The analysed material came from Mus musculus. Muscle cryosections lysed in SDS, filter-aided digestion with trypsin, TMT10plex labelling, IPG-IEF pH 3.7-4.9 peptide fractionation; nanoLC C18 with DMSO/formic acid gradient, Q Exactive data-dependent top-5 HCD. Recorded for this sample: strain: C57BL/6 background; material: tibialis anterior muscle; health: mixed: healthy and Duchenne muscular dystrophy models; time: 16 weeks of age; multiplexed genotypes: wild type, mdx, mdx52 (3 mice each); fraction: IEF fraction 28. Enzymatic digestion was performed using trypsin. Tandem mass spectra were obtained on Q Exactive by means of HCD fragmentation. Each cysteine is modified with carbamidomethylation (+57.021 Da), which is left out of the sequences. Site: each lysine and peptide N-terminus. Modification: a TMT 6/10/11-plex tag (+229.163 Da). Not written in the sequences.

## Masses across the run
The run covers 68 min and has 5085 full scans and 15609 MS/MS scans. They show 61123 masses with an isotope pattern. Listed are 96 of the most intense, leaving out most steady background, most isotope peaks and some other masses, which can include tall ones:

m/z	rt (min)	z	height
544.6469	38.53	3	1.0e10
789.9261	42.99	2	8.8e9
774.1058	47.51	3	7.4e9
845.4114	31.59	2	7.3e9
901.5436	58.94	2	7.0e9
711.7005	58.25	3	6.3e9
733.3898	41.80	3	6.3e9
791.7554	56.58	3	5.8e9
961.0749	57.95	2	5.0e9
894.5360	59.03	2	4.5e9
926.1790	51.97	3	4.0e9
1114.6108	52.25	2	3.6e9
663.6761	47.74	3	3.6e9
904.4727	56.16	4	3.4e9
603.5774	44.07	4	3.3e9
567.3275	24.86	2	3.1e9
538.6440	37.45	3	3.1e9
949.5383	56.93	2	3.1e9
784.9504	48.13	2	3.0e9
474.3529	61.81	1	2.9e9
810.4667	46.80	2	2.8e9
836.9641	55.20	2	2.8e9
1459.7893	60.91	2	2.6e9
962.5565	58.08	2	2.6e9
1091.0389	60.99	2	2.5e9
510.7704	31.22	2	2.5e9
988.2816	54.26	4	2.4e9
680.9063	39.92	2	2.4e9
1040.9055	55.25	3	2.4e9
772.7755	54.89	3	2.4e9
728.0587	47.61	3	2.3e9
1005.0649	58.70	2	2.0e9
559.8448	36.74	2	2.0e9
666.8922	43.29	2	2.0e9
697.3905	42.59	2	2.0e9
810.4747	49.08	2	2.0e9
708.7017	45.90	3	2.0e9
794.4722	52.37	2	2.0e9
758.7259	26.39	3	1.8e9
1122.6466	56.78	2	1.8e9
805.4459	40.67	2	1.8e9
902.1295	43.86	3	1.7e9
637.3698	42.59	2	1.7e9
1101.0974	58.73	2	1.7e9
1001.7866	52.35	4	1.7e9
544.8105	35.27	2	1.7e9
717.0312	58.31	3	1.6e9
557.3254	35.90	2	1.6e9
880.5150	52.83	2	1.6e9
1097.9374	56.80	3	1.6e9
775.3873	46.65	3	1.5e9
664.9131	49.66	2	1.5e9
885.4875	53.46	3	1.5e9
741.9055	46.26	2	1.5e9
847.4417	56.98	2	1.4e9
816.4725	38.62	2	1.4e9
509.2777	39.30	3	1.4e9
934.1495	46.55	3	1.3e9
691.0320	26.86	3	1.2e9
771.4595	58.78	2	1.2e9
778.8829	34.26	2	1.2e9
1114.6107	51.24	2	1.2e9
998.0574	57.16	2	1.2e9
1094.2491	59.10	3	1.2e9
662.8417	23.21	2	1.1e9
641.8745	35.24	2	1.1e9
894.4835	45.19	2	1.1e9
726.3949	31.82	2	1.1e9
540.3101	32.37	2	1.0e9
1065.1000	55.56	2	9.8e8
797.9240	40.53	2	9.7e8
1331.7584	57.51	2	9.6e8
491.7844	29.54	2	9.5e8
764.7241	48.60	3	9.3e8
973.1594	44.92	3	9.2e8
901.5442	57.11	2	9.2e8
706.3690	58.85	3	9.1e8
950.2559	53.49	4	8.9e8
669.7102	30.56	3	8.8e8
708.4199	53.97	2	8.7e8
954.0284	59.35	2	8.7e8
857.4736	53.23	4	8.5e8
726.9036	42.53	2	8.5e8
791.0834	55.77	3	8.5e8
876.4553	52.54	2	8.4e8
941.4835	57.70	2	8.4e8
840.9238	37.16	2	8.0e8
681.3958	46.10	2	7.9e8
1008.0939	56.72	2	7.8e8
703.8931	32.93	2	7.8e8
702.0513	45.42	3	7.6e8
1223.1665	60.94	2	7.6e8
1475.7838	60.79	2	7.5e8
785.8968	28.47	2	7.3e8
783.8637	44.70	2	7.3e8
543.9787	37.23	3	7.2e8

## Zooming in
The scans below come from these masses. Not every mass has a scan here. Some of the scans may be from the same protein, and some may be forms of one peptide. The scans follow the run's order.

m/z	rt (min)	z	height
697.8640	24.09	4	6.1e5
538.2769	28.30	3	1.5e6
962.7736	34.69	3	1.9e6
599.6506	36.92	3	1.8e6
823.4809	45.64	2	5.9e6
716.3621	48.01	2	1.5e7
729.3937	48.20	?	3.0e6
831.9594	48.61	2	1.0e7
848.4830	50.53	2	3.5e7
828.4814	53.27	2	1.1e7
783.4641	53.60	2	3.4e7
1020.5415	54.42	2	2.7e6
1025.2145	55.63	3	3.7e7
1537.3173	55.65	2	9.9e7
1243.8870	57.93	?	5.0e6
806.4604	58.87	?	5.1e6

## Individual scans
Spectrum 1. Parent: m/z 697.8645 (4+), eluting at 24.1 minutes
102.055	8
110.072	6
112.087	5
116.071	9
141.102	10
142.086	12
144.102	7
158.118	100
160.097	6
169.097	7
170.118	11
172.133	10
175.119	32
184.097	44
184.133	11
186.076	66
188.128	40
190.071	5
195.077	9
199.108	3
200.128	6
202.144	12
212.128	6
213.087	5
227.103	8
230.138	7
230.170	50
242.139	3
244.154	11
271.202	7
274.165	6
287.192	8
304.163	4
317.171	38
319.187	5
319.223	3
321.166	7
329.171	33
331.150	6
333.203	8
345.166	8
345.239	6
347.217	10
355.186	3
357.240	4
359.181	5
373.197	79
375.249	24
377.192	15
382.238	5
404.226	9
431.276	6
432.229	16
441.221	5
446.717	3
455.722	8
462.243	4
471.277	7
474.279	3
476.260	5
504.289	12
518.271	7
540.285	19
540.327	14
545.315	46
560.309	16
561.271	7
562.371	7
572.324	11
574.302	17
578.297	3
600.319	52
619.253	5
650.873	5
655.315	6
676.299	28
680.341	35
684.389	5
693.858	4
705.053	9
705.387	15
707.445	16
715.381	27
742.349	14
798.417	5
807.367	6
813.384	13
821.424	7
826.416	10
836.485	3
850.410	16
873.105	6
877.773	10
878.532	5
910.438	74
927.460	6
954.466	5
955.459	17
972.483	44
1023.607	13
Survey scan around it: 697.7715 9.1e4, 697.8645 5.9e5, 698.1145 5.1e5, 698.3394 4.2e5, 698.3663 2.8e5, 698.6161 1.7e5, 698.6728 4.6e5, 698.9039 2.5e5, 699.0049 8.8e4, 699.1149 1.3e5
Assignments:
* 175.119 = y1 +R
* 404.226 = y4 +SAA
* 474.279 = y7 2+ +GKE
* 545.315 = y9 2+ +AA
* 715.381 = y13 2+
* 821.424 = y15 2+ +PD
* 705.053 = y17 3+ +NK
* 432.229 = b2 +SD
* 561.271 = b3 +E
* 676.299 = b4 +D
* 574.302 = b6 2+ +NK
* 680.341 = b8 2+ +PD
* 850.410 = b12 2+
* 102.055 = E immonium
* 112.087 = R-NH3 immonium
* 230.170 = whole tag
* 705.387 = y17 3+ M+1
Top hit: SDEDNKPDAGPDAAGKESAAR, highly likely, 90%
From: A-kinase anchor protein 12 (Akap12, Q9WTQ5)

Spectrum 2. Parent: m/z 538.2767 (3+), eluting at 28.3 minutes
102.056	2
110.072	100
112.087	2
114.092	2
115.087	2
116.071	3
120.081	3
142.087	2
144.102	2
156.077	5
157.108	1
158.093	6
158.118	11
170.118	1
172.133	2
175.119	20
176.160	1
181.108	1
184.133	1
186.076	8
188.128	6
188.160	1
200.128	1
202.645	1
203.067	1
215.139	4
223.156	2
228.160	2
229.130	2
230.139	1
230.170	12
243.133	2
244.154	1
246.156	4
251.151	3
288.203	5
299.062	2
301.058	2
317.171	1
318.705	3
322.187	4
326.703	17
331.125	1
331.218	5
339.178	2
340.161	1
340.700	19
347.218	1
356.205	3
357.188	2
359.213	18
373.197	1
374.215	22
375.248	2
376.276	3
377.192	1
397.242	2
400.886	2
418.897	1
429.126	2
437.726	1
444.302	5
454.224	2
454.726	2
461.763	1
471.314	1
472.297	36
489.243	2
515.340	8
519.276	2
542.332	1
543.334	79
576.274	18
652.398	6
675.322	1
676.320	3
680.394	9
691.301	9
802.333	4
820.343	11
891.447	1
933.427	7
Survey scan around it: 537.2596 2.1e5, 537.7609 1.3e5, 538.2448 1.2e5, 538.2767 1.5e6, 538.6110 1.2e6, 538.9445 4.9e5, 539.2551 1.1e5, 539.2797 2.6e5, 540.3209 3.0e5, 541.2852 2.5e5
Assignments:
* 175.119 = y1 +R
* 246.156 = y2 +A
* 374.215 = y3 +Q
* 489.243 = y4 +D
* 576.274 = y5 +S
* 691.301 = y6 +D
* 820.343 = y7 +E
* 933.427 = y8 +L
* 359.213 = b1 +E
* 472.297 = b2 +L
* 543.334 = b3 +A
* 680.394 = b4 +H
* 340.700 = b4 2+
* 397.242 = b5 2+ +L
* 461.763 = b6 2+ +E
* 519.276 = b7 2+ +D
* 157.108 = y1-H2O
* 158.093 = y1-NH3
* 229.130 = y2-NH3
* 356.205 = y3-H2O
* 357.188 = y3-NH3
* 802.333 = y7-H2O
* 331.218 = a1
* 444.302 = a2
* 515.340 = a3
* 652.398 = a4
* 203.067 = internal DS
* 215.139 = internal LE-CO
* 223.156 = internal HL-CO
* 243.133 = internal LE
* 251.151 = internal HL
* 322.187 = internal LAH
* 331.125 = internal SDQ
* 102.056 = E immonium
* 110.072 = H immonium
* 112.087 = R-NH3 immonium
* 230.170 = whole tag
Top hit: ELAHLEDSDQAR, almost certain, 99%
From: Disco-interacting protein 2 homolog A (Dip2a, Q8BWT5)

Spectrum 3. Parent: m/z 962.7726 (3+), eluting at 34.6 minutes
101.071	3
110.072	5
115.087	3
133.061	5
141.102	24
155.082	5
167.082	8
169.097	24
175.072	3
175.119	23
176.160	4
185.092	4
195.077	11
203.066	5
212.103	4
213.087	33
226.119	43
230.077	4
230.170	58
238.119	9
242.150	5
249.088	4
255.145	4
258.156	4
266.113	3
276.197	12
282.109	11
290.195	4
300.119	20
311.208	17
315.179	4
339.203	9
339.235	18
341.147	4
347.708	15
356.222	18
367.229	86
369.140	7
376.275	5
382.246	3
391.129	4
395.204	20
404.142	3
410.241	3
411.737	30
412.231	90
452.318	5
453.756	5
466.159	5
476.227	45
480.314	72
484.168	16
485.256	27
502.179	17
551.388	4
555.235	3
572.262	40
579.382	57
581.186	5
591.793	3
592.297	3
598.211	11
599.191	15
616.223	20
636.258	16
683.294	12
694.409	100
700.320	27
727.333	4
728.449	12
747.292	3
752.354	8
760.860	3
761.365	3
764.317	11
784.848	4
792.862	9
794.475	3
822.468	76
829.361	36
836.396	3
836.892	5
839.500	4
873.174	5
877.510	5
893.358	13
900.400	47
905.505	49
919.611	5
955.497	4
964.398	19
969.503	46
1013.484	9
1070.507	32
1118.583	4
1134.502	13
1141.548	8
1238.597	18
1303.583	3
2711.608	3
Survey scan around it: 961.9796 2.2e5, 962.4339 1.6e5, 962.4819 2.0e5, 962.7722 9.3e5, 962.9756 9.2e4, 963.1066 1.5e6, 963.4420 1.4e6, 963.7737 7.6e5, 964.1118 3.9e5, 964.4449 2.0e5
Assignments:
* 175.119 = y1 +R
* 476.227 = y4 +PGM(ox)
* 636.258 = y5 +C
* 764.317 = y6 +Q
* 893.358 = y7 +E
* 964.398 = y8 +A
* 1134.502 = y10 +GL
* 367.229 = b1 +H
* 480.314 = b2 +L
* 579.382 = b3 +V
* 290.195 = b3 2+
* 694.409 = b4 +D
* 347.708 = b4 2+
* 822.468 = b5 +Q
* 411.737 = b5 2+
* 969.503 = b6 +M(ox)
* 485.256 = b6 2+
* 792.862 = b12 2+
* 258.156 = y2-CH4SO
* 315.179 = y3-CH4SO
* 412.231 = y4-CH4SO
* 572.262 = y5-CH4SO
* 700.320 = y6-CH4SO
* 747.292 = y6-NH3
* 829.361 = y7-CH4SO
* 900.400 = y8-CH4SO
* 1013.484 = y9-CH4SO
* 1070.507 = y10-CH4SO
* 1141.548 = y11-CH4SO
* 1238.597 = y12-CH4SO
* 905.505 = b6-CH4SO
* 727.333 = b11-NH3 2+
* 339.235 = a1
* 452.318 = a2
* 551.388 = a3
* 794.475 = a5
* 141.102 = internal PA-CO
* 155.082 = internal PG
* 169.097 = internal PA
* 175.072 = internal SS
* 185.092 = internal PD-CO
* 203.066 = internal DS
* 212.103 = internal NP
* 213.087 = internal PD
* 226.119 = internal PAG
* 230.077 = internal DN
* 242.150 = internal AGL
* 282.109 = internal PDS-H2O
* 300.119 = internal PDS
* 339.203 = internal PAGL
* 391.129 = internal DQM(ox)
* 404.142 = internal SSDN
* 410.241 = internal PAGLA
* 502.179 = internal PDSSD
* 616.223 = internal PDSSDN
* 101.071 = Q immonium
* 110.072 = H immonium
* 230.170 = whole tag
Top hit: HLVDQM(ox)PDSSDNPAGLAEQCPGM(ox)R, almost certain, 99%
From: Cyclin-dependent kinase inhibitor 1B (Cdkn1b, P46414)

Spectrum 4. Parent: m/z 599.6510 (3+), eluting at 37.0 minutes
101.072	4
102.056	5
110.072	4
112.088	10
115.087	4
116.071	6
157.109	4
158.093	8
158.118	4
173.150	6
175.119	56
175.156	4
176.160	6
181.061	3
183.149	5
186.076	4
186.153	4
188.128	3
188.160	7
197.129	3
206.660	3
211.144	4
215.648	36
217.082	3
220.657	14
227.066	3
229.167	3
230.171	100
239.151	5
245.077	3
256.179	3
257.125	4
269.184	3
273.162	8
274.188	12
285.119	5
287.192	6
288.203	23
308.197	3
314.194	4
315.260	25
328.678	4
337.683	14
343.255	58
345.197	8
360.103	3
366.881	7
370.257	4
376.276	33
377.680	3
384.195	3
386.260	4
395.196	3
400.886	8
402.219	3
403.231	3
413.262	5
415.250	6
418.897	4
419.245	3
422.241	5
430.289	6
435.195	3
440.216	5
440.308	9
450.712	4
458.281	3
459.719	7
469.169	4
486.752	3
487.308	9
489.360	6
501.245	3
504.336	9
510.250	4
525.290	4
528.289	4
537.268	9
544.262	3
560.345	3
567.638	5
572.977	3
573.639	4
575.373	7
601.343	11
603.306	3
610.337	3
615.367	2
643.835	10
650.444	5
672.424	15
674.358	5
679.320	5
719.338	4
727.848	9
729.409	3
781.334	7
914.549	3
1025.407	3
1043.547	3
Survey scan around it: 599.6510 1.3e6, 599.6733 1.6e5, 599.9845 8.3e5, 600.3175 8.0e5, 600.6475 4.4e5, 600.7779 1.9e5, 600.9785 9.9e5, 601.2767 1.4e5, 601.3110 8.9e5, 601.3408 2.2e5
Assignments:
* 175.119 = y1 +R
* 430.289 = y3 +VR
* 215.648 = y3 2+
* 273.162 = y4 2+ +D
* 674.358 = y5 +E
* 337.683 = y5 2+
* 395.196 = y6 2+ +D
* 459.719 = y7 2+ +E
* 679.320 = y11 2+
* 727.848 = y12 2+ +P
* 343.255 = b1 +L
* 440.308 = b2 +P
* 650.444 = b4 +PL
* 157.109 = y1-H2O
* 158.093 = y1-NH3
* 314.194 = y2-NH3
* 413.262 = y3-NH3
* 528.289 = y4-NH3
* 328.678 = y5-H2O 2+
* 450.712 = y7-H2O 2+
* 719.338 = y12-NH3 2+
* 315.260 = a1
* 308.197 = internal PPL
* 360.103 = internal DED
* 422.241 = internal PPLN
* 440.216 = internal PLND
* 537.268 = internal PPLND
* 102.056 = E immonium
* 112.088 = R-NH3 immonium
* 230.171 = whole tag
Top hit: LPPLNDEDEDVRR, almost certain, 99%
From: Phospholipid-transporting ATPase ABCA1 (Abca1, P41233)

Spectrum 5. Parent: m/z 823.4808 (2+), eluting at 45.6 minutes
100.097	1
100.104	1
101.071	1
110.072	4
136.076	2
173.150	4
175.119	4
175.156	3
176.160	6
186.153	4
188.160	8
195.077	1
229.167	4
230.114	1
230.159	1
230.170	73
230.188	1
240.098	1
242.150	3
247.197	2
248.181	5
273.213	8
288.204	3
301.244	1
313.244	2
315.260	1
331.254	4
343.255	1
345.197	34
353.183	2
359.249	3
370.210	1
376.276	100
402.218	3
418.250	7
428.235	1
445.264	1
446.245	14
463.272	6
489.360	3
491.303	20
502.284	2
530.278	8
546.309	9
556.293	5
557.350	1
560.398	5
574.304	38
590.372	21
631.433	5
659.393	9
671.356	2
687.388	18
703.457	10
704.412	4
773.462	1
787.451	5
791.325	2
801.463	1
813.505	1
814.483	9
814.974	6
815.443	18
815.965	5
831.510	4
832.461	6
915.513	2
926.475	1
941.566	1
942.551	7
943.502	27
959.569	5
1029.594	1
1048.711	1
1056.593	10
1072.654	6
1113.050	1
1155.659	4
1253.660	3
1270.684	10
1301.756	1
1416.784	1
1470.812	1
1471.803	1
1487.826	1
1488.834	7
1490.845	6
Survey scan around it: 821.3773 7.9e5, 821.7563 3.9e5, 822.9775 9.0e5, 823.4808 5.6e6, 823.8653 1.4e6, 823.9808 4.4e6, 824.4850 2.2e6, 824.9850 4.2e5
Assignments:
* 376.276 = y1 +K
* 491.303 = y2 +D
* 590.372 = y3 +V
* 703.457 = y4 +I
* 831.510 = y5 +Q
* 959.569 = y6 +Q
* 1072.654 = y7 +L
* 1301.756 = y9 +TQ
* 345.197 = b1 +D
* 446.245 = b2 +T
* 574.304 = b3 +Q
* 687.388 = b4 +L
* 815.443 = b5 +Q
* 943.502 = b6 +Q
* 1056.593 = b7 +I
* 1155.659 = b8 +V
* 1270.684 = b9 +D
* 359.249 = y1-NH3
* 813.505 = y5-H2O
* 941.566 = y6-H2O
* 942.551 = y6-NH3
* 428.235 = b2-H2O
* 556.293 = b3-H2O
* 926.475 = b6-NH3
* 1253.660 = b9-NH3
* 418.250 = a2
* 546.309 = a3
* 659.393 = a4
* 787.451 = a5
* 915.513 = a6
* 814.974 = precursor-NH3 2+
* 230.114 = internal TQ
* 242.150 = internal QL
* 370.210 = internal QLQ
* 101.071 = Q immonium
* 230.170 = whole tag
Top hit: DTQLQQIVDK, almost certain, 99%
From: Calcineurin subunit B type 1 (Ppp3r1, Q63810)

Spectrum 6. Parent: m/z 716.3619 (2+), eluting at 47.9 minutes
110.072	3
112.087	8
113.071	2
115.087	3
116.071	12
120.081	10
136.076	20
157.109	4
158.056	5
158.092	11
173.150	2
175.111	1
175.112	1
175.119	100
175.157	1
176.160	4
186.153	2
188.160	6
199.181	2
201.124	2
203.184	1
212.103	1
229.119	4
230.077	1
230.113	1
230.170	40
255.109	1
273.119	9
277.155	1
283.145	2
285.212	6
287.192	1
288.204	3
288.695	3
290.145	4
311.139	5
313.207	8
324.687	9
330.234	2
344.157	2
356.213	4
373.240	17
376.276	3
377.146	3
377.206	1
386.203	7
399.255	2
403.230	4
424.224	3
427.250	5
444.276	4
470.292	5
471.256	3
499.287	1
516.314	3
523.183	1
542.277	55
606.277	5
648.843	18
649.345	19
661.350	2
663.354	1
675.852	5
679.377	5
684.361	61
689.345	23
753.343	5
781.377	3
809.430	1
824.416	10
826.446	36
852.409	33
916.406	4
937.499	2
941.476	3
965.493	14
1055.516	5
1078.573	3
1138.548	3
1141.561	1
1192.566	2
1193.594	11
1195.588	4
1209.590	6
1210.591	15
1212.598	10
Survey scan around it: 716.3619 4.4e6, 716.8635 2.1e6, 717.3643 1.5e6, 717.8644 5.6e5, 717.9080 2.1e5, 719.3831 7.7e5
Assignments:
* 175.119 = y1 +R
* 290.145 = y2 +D
* 403.230 = y3 +L
* 516.314 = y4 +I
* 679.377 = y5 +Y
* 826.446 = y6 +F
* 941.476 = y7 +D
* 1055.516 = y8 +N
* 377.206 = b1 +M(ox)
* 606.277 = b3 +ND
* 753.343 = b4 +F
* 916.406 = b5 +Y
* 157.109 = y1-H2O
* 158.092 = y1-NH3
* 273.119 = y2-NH3
* 386.203 = y3-NH3
* 499.287 = y4-NH3
* 427.250 = b2-CH4SO
* 542.277 = b3-CH4SO
* 689.345 = b4-CH4SO
* 852.409 = b5-CH4SO
* 965.493 = b6-CH4SO
* 1078.573 = b7-CH4SO
* 684.361 = precursor-CH4SO 2+
* 377.146 = internal NDF
* 424.224 = internal FYI
* 112.087 = R-NH3 immonium
* 120.081 = F immonium
* 136.076 = Y immonium
* 230.170 = whole tag
Top hit: M(ox)NDFYILDR, almost certain, 99%
From: Anoctamin-6 (Ano6, Q6P9J9)

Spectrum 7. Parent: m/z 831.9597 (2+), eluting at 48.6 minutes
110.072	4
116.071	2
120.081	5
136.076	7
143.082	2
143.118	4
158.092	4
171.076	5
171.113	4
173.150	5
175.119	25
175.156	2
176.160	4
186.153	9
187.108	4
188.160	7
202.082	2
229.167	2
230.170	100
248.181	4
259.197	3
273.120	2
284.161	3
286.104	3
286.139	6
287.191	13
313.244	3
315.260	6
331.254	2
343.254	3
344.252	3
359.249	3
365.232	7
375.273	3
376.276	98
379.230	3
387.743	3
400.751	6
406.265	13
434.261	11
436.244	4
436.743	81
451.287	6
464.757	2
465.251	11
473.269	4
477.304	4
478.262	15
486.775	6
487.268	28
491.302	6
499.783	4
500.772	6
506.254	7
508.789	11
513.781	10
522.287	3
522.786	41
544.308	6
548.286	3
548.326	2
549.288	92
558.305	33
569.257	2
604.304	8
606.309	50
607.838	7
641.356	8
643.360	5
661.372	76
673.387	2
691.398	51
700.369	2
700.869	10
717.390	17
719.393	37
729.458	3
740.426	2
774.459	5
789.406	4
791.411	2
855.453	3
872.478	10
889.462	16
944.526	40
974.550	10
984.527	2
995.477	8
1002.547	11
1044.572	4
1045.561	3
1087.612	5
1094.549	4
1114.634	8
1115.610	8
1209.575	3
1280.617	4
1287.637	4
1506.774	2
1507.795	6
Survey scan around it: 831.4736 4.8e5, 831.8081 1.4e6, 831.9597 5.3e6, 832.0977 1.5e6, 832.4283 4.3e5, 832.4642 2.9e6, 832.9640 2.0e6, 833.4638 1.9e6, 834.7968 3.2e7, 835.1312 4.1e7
Assignments:
* 376.276 = y1 +K
* 491.302 = y2 +D
* 548.326 = y3 +G
* 661.372 = y4 +P(ox)
* 774.459 = y5 +L
* 944.526 = y7 +P(ox)G
* 1114.634 = y9 +GL
* 287.191 = b1 +G
* 434.261 = b2 +F
* 549.288 = b3 +D
* 606.309 = b4 +G
* 719.393 = b5 +L
* 889.462 = b7 +P(ox)G
* 1002.547 = b8 +L
* 1287.637 = b11 +P(ox)GD
* 359.249 = y1-NH3
* 643.360 = y4-H2O
* 259.197 = a1
* 406.265 = a2
* 691.398 = a5
* 974.550 = a8
* 143.082 = internal P(ox)G-CO
* 143.118 = internal GL-CO
* 171.076 = internal P(ox)G
* 171.113 = internal GL
* 284.161 = internal GLP(ox)
* 286.104 = internal P(ox)GD
* 286.139 = internal DGL
* 569.257 = internal P(ox)GLP(ox)GD
* 120.081 = F immonium
* 230.170 = whole tag
Top hit: GFDGLP(ox)GLP(ox)GDK, more likely than not, 75% / none of these, less likely, 25%
From: Collagen alpha-1(XI) chain (Col11a1, Q61245), if the peptide is right

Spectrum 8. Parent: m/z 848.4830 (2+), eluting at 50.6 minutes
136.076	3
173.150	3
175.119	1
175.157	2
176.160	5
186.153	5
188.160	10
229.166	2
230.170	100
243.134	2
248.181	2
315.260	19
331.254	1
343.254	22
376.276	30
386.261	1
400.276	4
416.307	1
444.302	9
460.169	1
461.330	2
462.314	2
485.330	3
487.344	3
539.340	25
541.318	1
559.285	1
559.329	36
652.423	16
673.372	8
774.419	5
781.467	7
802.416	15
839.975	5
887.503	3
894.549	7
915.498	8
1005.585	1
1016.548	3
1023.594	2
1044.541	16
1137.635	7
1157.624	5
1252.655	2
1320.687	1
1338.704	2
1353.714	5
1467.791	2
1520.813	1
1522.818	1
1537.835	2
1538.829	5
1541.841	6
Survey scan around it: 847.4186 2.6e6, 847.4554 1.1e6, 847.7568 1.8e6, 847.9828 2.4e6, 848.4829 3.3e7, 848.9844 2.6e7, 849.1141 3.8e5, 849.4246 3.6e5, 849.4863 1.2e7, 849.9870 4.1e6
Assignments:
* 376.276 = y1 +K
* 539.340 = y2 +Y
* 652.423 = y3 +L
* 781.467 = y4 +E
* 894.549 = y5 +L
* 1023.594 = y6 +E
* 1137.635 = y7 +N
* 1252.655 = y8 +D
* 1353.714 = y9 +T
* 343.254 = b1 +I
* 444.302 = b2 +T
* 559.329 = b3 +D
* 673.372 = b4 +N
* 802.416 = b5 +E
* 915.498 = b6 +L
* 1044.541 = b7 +E
* 1157.624 = b8 +L
* 1320.687 = b9 +Y
* 1005.585 = y6-H2O
* 541.318 = b3-H2O
* 315.260 = a1
* 416.307 = a2
* 774.419 = a5
* 887.503 = a6
* 1016.548 = a7
* 839.975 = precursor-NH3 2+
* 243.134 = internal EL
* 460.169 = internal TDNE
* 136.076 = Y immonium
* 230.170 = whole tag
Top hit: ITDNELELYK, almost certain, 99%
From: Solute carrier family 12 member 2 (Slc12a2, P55012)

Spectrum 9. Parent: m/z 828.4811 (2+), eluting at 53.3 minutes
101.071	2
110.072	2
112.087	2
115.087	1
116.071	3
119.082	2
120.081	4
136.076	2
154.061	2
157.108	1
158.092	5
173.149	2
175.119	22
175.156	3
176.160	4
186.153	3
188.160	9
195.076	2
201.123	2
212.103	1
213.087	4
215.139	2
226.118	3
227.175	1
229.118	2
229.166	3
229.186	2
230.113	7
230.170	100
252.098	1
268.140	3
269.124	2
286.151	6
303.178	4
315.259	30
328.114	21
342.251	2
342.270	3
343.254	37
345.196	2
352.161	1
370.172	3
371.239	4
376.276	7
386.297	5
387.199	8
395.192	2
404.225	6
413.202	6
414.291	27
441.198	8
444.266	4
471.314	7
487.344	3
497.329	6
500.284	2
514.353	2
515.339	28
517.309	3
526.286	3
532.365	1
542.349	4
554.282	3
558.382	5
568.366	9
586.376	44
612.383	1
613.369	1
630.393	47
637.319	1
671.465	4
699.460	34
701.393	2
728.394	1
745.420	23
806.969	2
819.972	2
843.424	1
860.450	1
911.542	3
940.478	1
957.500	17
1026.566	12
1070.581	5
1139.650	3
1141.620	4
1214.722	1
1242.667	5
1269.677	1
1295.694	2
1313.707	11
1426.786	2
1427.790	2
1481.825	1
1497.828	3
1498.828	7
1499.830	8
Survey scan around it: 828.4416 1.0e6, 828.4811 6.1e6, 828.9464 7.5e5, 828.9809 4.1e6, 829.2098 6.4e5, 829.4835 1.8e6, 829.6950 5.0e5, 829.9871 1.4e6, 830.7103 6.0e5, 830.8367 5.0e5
Assignments:
* 175.119 = y1 +R
* 303.178 = y2 +Q
* 404.225 = y3 +T
* 517.309 = y4 +I
* 630.393 = y5 +I
* 745.420 = y6 +D
* 860.450 = y7 +D
* 957.500 = y8 +P
* 1070.581 = y9 +L
* 1141.620 = y10 +A
* 1242.667 = y11 +T
* 1313.707 = y12 +A
* 343.254 = b1 +I
* 414.291 = b2 +A
* 515.339 = b3 +T
* 586.376 = b4 +A
* 699.460 = b5 +L
* 911.542 = b7 +PD
* 1026.566 = b8 +D
* 1139.650 = b9 +I
* 157.108 = y1-H2O
* 158.092 = y1-NH3
* 286.151 = y2-NH3
* 387.199 = y3-NH3
* 500.284 = y4-NH3
* 612.383 = y5-H2O
* 613.369 = y5-NH3
* 728.394 = y6-NH3
* 843.424 = y7-NH3
* 940.478 = y8-NH3
* 1295.694 = y12-H2O
* 497.329 = b3-H2O
* 568.366 = b4-H2O
* 315.259 = a1
* 386.297 = a2
* 487.344 = a3
* 558.382 = a4
* 671.465 = a5
* 819.972 = precursor-NH3 2+
* 201.123 = internal DI-CO
* 212.103 = internal TQ-H2O
* 213.087 = internal PD
* 215.139 = internal IT
* 227.175 = internal II
* 229.118 = internal DI
* 230.113 = internal TQ
* 328.114 = internal PDD
* 441.198 = internal LPDD
* 554.282 = internal PDDII
* 101.071 = Q immonium
* 112.087 = R-NH3 immonium
* 230.170 = whole tag
Top hit: IATALPDDIITQR, almost certain, 99%
From: DnaJ homolog subfamily C member 1 (Dnajc1, Q61712)

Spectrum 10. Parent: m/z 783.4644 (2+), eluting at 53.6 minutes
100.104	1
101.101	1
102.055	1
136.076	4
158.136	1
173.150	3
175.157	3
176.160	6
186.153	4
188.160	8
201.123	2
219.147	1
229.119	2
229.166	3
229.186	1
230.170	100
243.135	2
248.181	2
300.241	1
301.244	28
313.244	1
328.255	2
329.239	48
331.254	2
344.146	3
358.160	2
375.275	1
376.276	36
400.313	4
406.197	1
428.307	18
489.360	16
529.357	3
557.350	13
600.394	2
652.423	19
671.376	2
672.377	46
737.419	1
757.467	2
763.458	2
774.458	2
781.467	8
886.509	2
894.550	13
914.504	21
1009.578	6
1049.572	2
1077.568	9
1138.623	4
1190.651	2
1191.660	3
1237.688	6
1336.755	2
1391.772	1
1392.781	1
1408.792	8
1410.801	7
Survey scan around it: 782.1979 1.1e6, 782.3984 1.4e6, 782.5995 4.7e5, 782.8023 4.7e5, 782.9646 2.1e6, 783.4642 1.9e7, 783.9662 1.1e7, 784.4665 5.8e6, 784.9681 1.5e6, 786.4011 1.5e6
Assignments:
* 376.276 = y1 +K
* 489.360 = y2 +L
* 652.423 = y3 +Y
* 781.467 = y4 +E
* 894.550 = y5 +I
* 1009.578 = y6 +D
* 1138.623 = y7 +E
* 1237.688 = y8 +V
* 329.239 = b1 +V
* 428.307 = b2 +V
* 557.350 = b3 +E
* 672.377 = b4 +D
* 914.504 = b6 +IE
* 1077.568 = b7 +Y
* 1190.651 = b8 +L
* 763.458 = y4-H2O
* 301.244 = a1
* 400.313 = a2
* 529.357 = a3
* 886.509 = a6
* 1049.572 = a7
* 774.458 = precursor-H2O 2+
* 201.123 = internal VE-CO
* 229.119 = internal VE
* 243.135 = internal IE
* 344.146 = internal VED
* 358.160 = internal EDI
* 406.197 = internal IEY
* 102.055 = E immonium
* 136.076 = Y immonium
* 230.170 = whole tag
* 1191.660 = b8 M+1
Top hit: VVEDIEYLK, almost certain, 99%
From: NADH dehydrogenase [ubiquinone] 1 alpha subcomplex subunit 10, mitochondrial (Ndufa10, Q99LC3)

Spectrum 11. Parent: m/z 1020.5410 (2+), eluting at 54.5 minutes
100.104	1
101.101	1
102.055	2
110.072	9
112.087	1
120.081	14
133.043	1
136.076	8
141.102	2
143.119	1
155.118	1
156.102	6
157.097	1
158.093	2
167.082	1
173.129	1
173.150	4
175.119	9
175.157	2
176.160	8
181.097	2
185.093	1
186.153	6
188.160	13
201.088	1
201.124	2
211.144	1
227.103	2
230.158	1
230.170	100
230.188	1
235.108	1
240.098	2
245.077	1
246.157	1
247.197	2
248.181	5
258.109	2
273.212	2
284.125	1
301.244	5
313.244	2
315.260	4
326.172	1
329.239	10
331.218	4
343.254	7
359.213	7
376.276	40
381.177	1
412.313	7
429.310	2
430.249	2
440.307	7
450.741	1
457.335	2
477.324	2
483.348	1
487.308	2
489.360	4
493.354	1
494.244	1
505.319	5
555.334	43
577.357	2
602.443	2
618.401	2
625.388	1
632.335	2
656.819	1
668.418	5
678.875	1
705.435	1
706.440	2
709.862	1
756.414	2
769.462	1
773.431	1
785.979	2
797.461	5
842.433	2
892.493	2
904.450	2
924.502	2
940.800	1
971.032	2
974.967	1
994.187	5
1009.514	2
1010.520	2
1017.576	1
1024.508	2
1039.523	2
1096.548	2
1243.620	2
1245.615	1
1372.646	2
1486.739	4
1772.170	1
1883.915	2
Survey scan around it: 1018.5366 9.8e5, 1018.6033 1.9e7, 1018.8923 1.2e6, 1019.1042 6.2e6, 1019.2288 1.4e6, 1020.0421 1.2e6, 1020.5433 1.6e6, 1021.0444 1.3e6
Assignments:
* 376.276 = y1 +K
* 505.319 = y2 +E
* 618.401 = y3 +L
* 705.435 = y4 +S
* 1009.514 = y7 +GSC
* 1096.548 = y8 +S
* 1243.620 = y9 +F
* 440.307 = b2 +PL
* 555.334 = b3 +D
* 668.418 = b4 +I
* 797.461 = b5 +E
* 487.308 = y2-H2O
* 412.313 = a2
* 769.462 = a5
* 102.055 = E immonium
* 120.081 = F immonium
* 133.043 = C(cam) immonium
* 230.170 = whole tag
* 1010.520 = y7 M+1
Top hit: PLDIEFSGSCSLEK, almost certain, 99%
From: NADH dehydrogenase [ubiquinone] 1 alpha subcomplex subunit 10, mitochondrial (Ndufa10, Q99LC3)

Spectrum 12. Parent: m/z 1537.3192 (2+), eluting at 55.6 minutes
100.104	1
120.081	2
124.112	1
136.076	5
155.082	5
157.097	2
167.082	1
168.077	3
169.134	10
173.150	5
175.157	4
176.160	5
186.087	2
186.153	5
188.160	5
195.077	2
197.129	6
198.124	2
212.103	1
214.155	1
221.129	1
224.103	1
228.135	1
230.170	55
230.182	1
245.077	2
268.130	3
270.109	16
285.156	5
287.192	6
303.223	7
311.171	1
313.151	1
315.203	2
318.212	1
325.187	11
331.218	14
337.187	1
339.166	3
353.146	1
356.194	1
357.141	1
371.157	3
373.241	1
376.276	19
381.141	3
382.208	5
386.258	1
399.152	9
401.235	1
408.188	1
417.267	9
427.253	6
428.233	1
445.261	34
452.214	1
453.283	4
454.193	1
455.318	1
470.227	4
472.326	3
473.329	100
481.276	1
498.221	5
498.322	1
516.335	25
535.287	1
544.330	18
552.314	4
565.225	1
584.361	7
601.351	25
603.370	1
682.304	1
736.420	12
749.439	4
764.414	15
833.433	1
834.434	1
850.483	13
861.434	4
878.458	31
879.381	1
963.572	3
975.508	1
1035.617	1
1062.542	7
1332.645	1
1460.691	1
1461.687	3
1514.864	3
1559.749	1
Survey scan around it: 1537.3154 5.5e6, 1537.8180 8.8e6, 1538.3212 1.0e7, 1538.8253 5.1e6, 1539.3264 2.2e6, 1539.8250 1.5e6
Assignments:
* 376.276 = y1 +K
* 473.329 = y2 +P
* 749.439 = y4 +FE
* 850.483 = y5 +T
* 963.572 = y6 +I
* 331.218 = b1 +T
* 445.261 = b2 +N
* 544.330 = b3 +V
* 601.351 = b4 +G
* 764.414 = b5 +Y
* 878.458 = b6 +N
* 975.508 = b7 +P
* 1062.542 = b8 +S
* 1460.691 = b12
* 1559.749 = b13 +V
* 455.318 = y2-H2O
* 584.361 = y3-H2O
* 427.253 = b2-H2O
* 428.233 = b2-NH3
* 861.434 = b6-NH3
* 303.223 = a1
* 417.267 = a2
* 516.335 = a3
* 736.420 = a5
* 155.082 = internal PG
* 157.097 = internal VG
* 169.134 = internal VP-CO
* 186.087 = internal QG
* 197.129 = internal VP
* 212.103 = internal NP
* 228.135 = internal VQ
* 245.077 = internal DE
* 270.109 = internal PGD
* 285.156 = internal VQG
* 325.187 = internal PVQ
* 339.166 = internal PSPG
* 356.194 = internal QGVA
* 357.141 = internal SPGD
* 382.208 = internal PVQG
* 399.152 = internal PGDE
* 454.193 = internal PSPGD
* 481.276 = internal PVQGV
* 498.221 = internal PGDEV
* 552.314 = internal PVQGVA
* 120.081 = F immonium
* 136.076 = Y immonium
* 230.170 = whole tag
Top hit: TNVGYNPSPGDEVPVQGVAITFEPK, almost certain, 99%
From: Voltage-dependent L-type calcium channel subunit beta-1 (Cacnb1, Q8R3Z5)

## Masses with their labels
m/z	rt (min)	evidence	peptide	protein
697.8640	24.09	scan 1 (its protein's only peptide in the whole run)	SDEDNKPDAGPDAAGKESAAR	Akap12 (rests on one peptide)
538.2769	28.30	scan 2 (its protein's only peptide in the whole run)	ELAHLEDSDQAR	Dip2a (rests on one peptide)
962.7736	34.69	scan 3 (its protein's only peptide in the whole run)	HLVDQM(ox)PDSSDNPAGLAEQCPGM(ox)R	Cdkn1b (rests on one peptide)
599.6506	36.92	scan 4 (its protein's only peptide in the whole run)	LPPLNDEDEDVRR	Abca1 (rests on one peptide)
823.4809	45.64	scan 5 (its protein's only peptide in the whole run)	DTQLQQIVDK	Ppp3r1 (rests on one peptide)
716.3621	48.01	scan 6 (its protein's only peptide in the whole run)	M(ox)NDFYILDR	Ano6 (rests on one peptide)
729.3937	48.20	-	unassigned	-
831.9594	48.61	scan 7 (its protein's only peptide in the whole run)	GFDGLP(ox)GLP(ox)GDK (uncertain)	Col11a1, if the peptide is right (rests on one peptide)
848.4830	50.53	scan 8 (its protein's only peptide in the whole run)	ITDNELELYK	Slc12a2 (rests on one peptide)
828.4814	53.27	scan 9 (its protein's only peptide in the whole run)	IATALPDDIITQR	Dnajc1 (rests on one peptide)
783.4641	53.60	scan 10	VVEDIEYLK	Ndufa10
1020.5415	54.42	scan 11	PLDIEFSGSCSLEK	Ndufa10
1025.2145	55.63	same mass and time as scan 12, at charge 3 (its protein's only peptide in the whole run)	TNVGYNPSPGDEVPVQGVAITFEPK	Cacnb1 (rests on one peptide)
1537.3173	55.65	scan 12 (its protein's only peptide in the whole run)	TNVGYNPSPGDEVPVQGVAITFEPK	Cacnb1 (rests on one peptide)
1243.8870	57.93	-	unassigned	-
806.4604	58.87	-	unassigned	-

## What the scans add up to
- Scans 10 and 11: 2 peptides of NADH dehydrogenase [ubiquinone] 1 alpha subcomplex subunit 10, mitochondrial (Ndufa10, Q99LC3). These scans cover residues 103-116 and 269-277 of its 355 residues.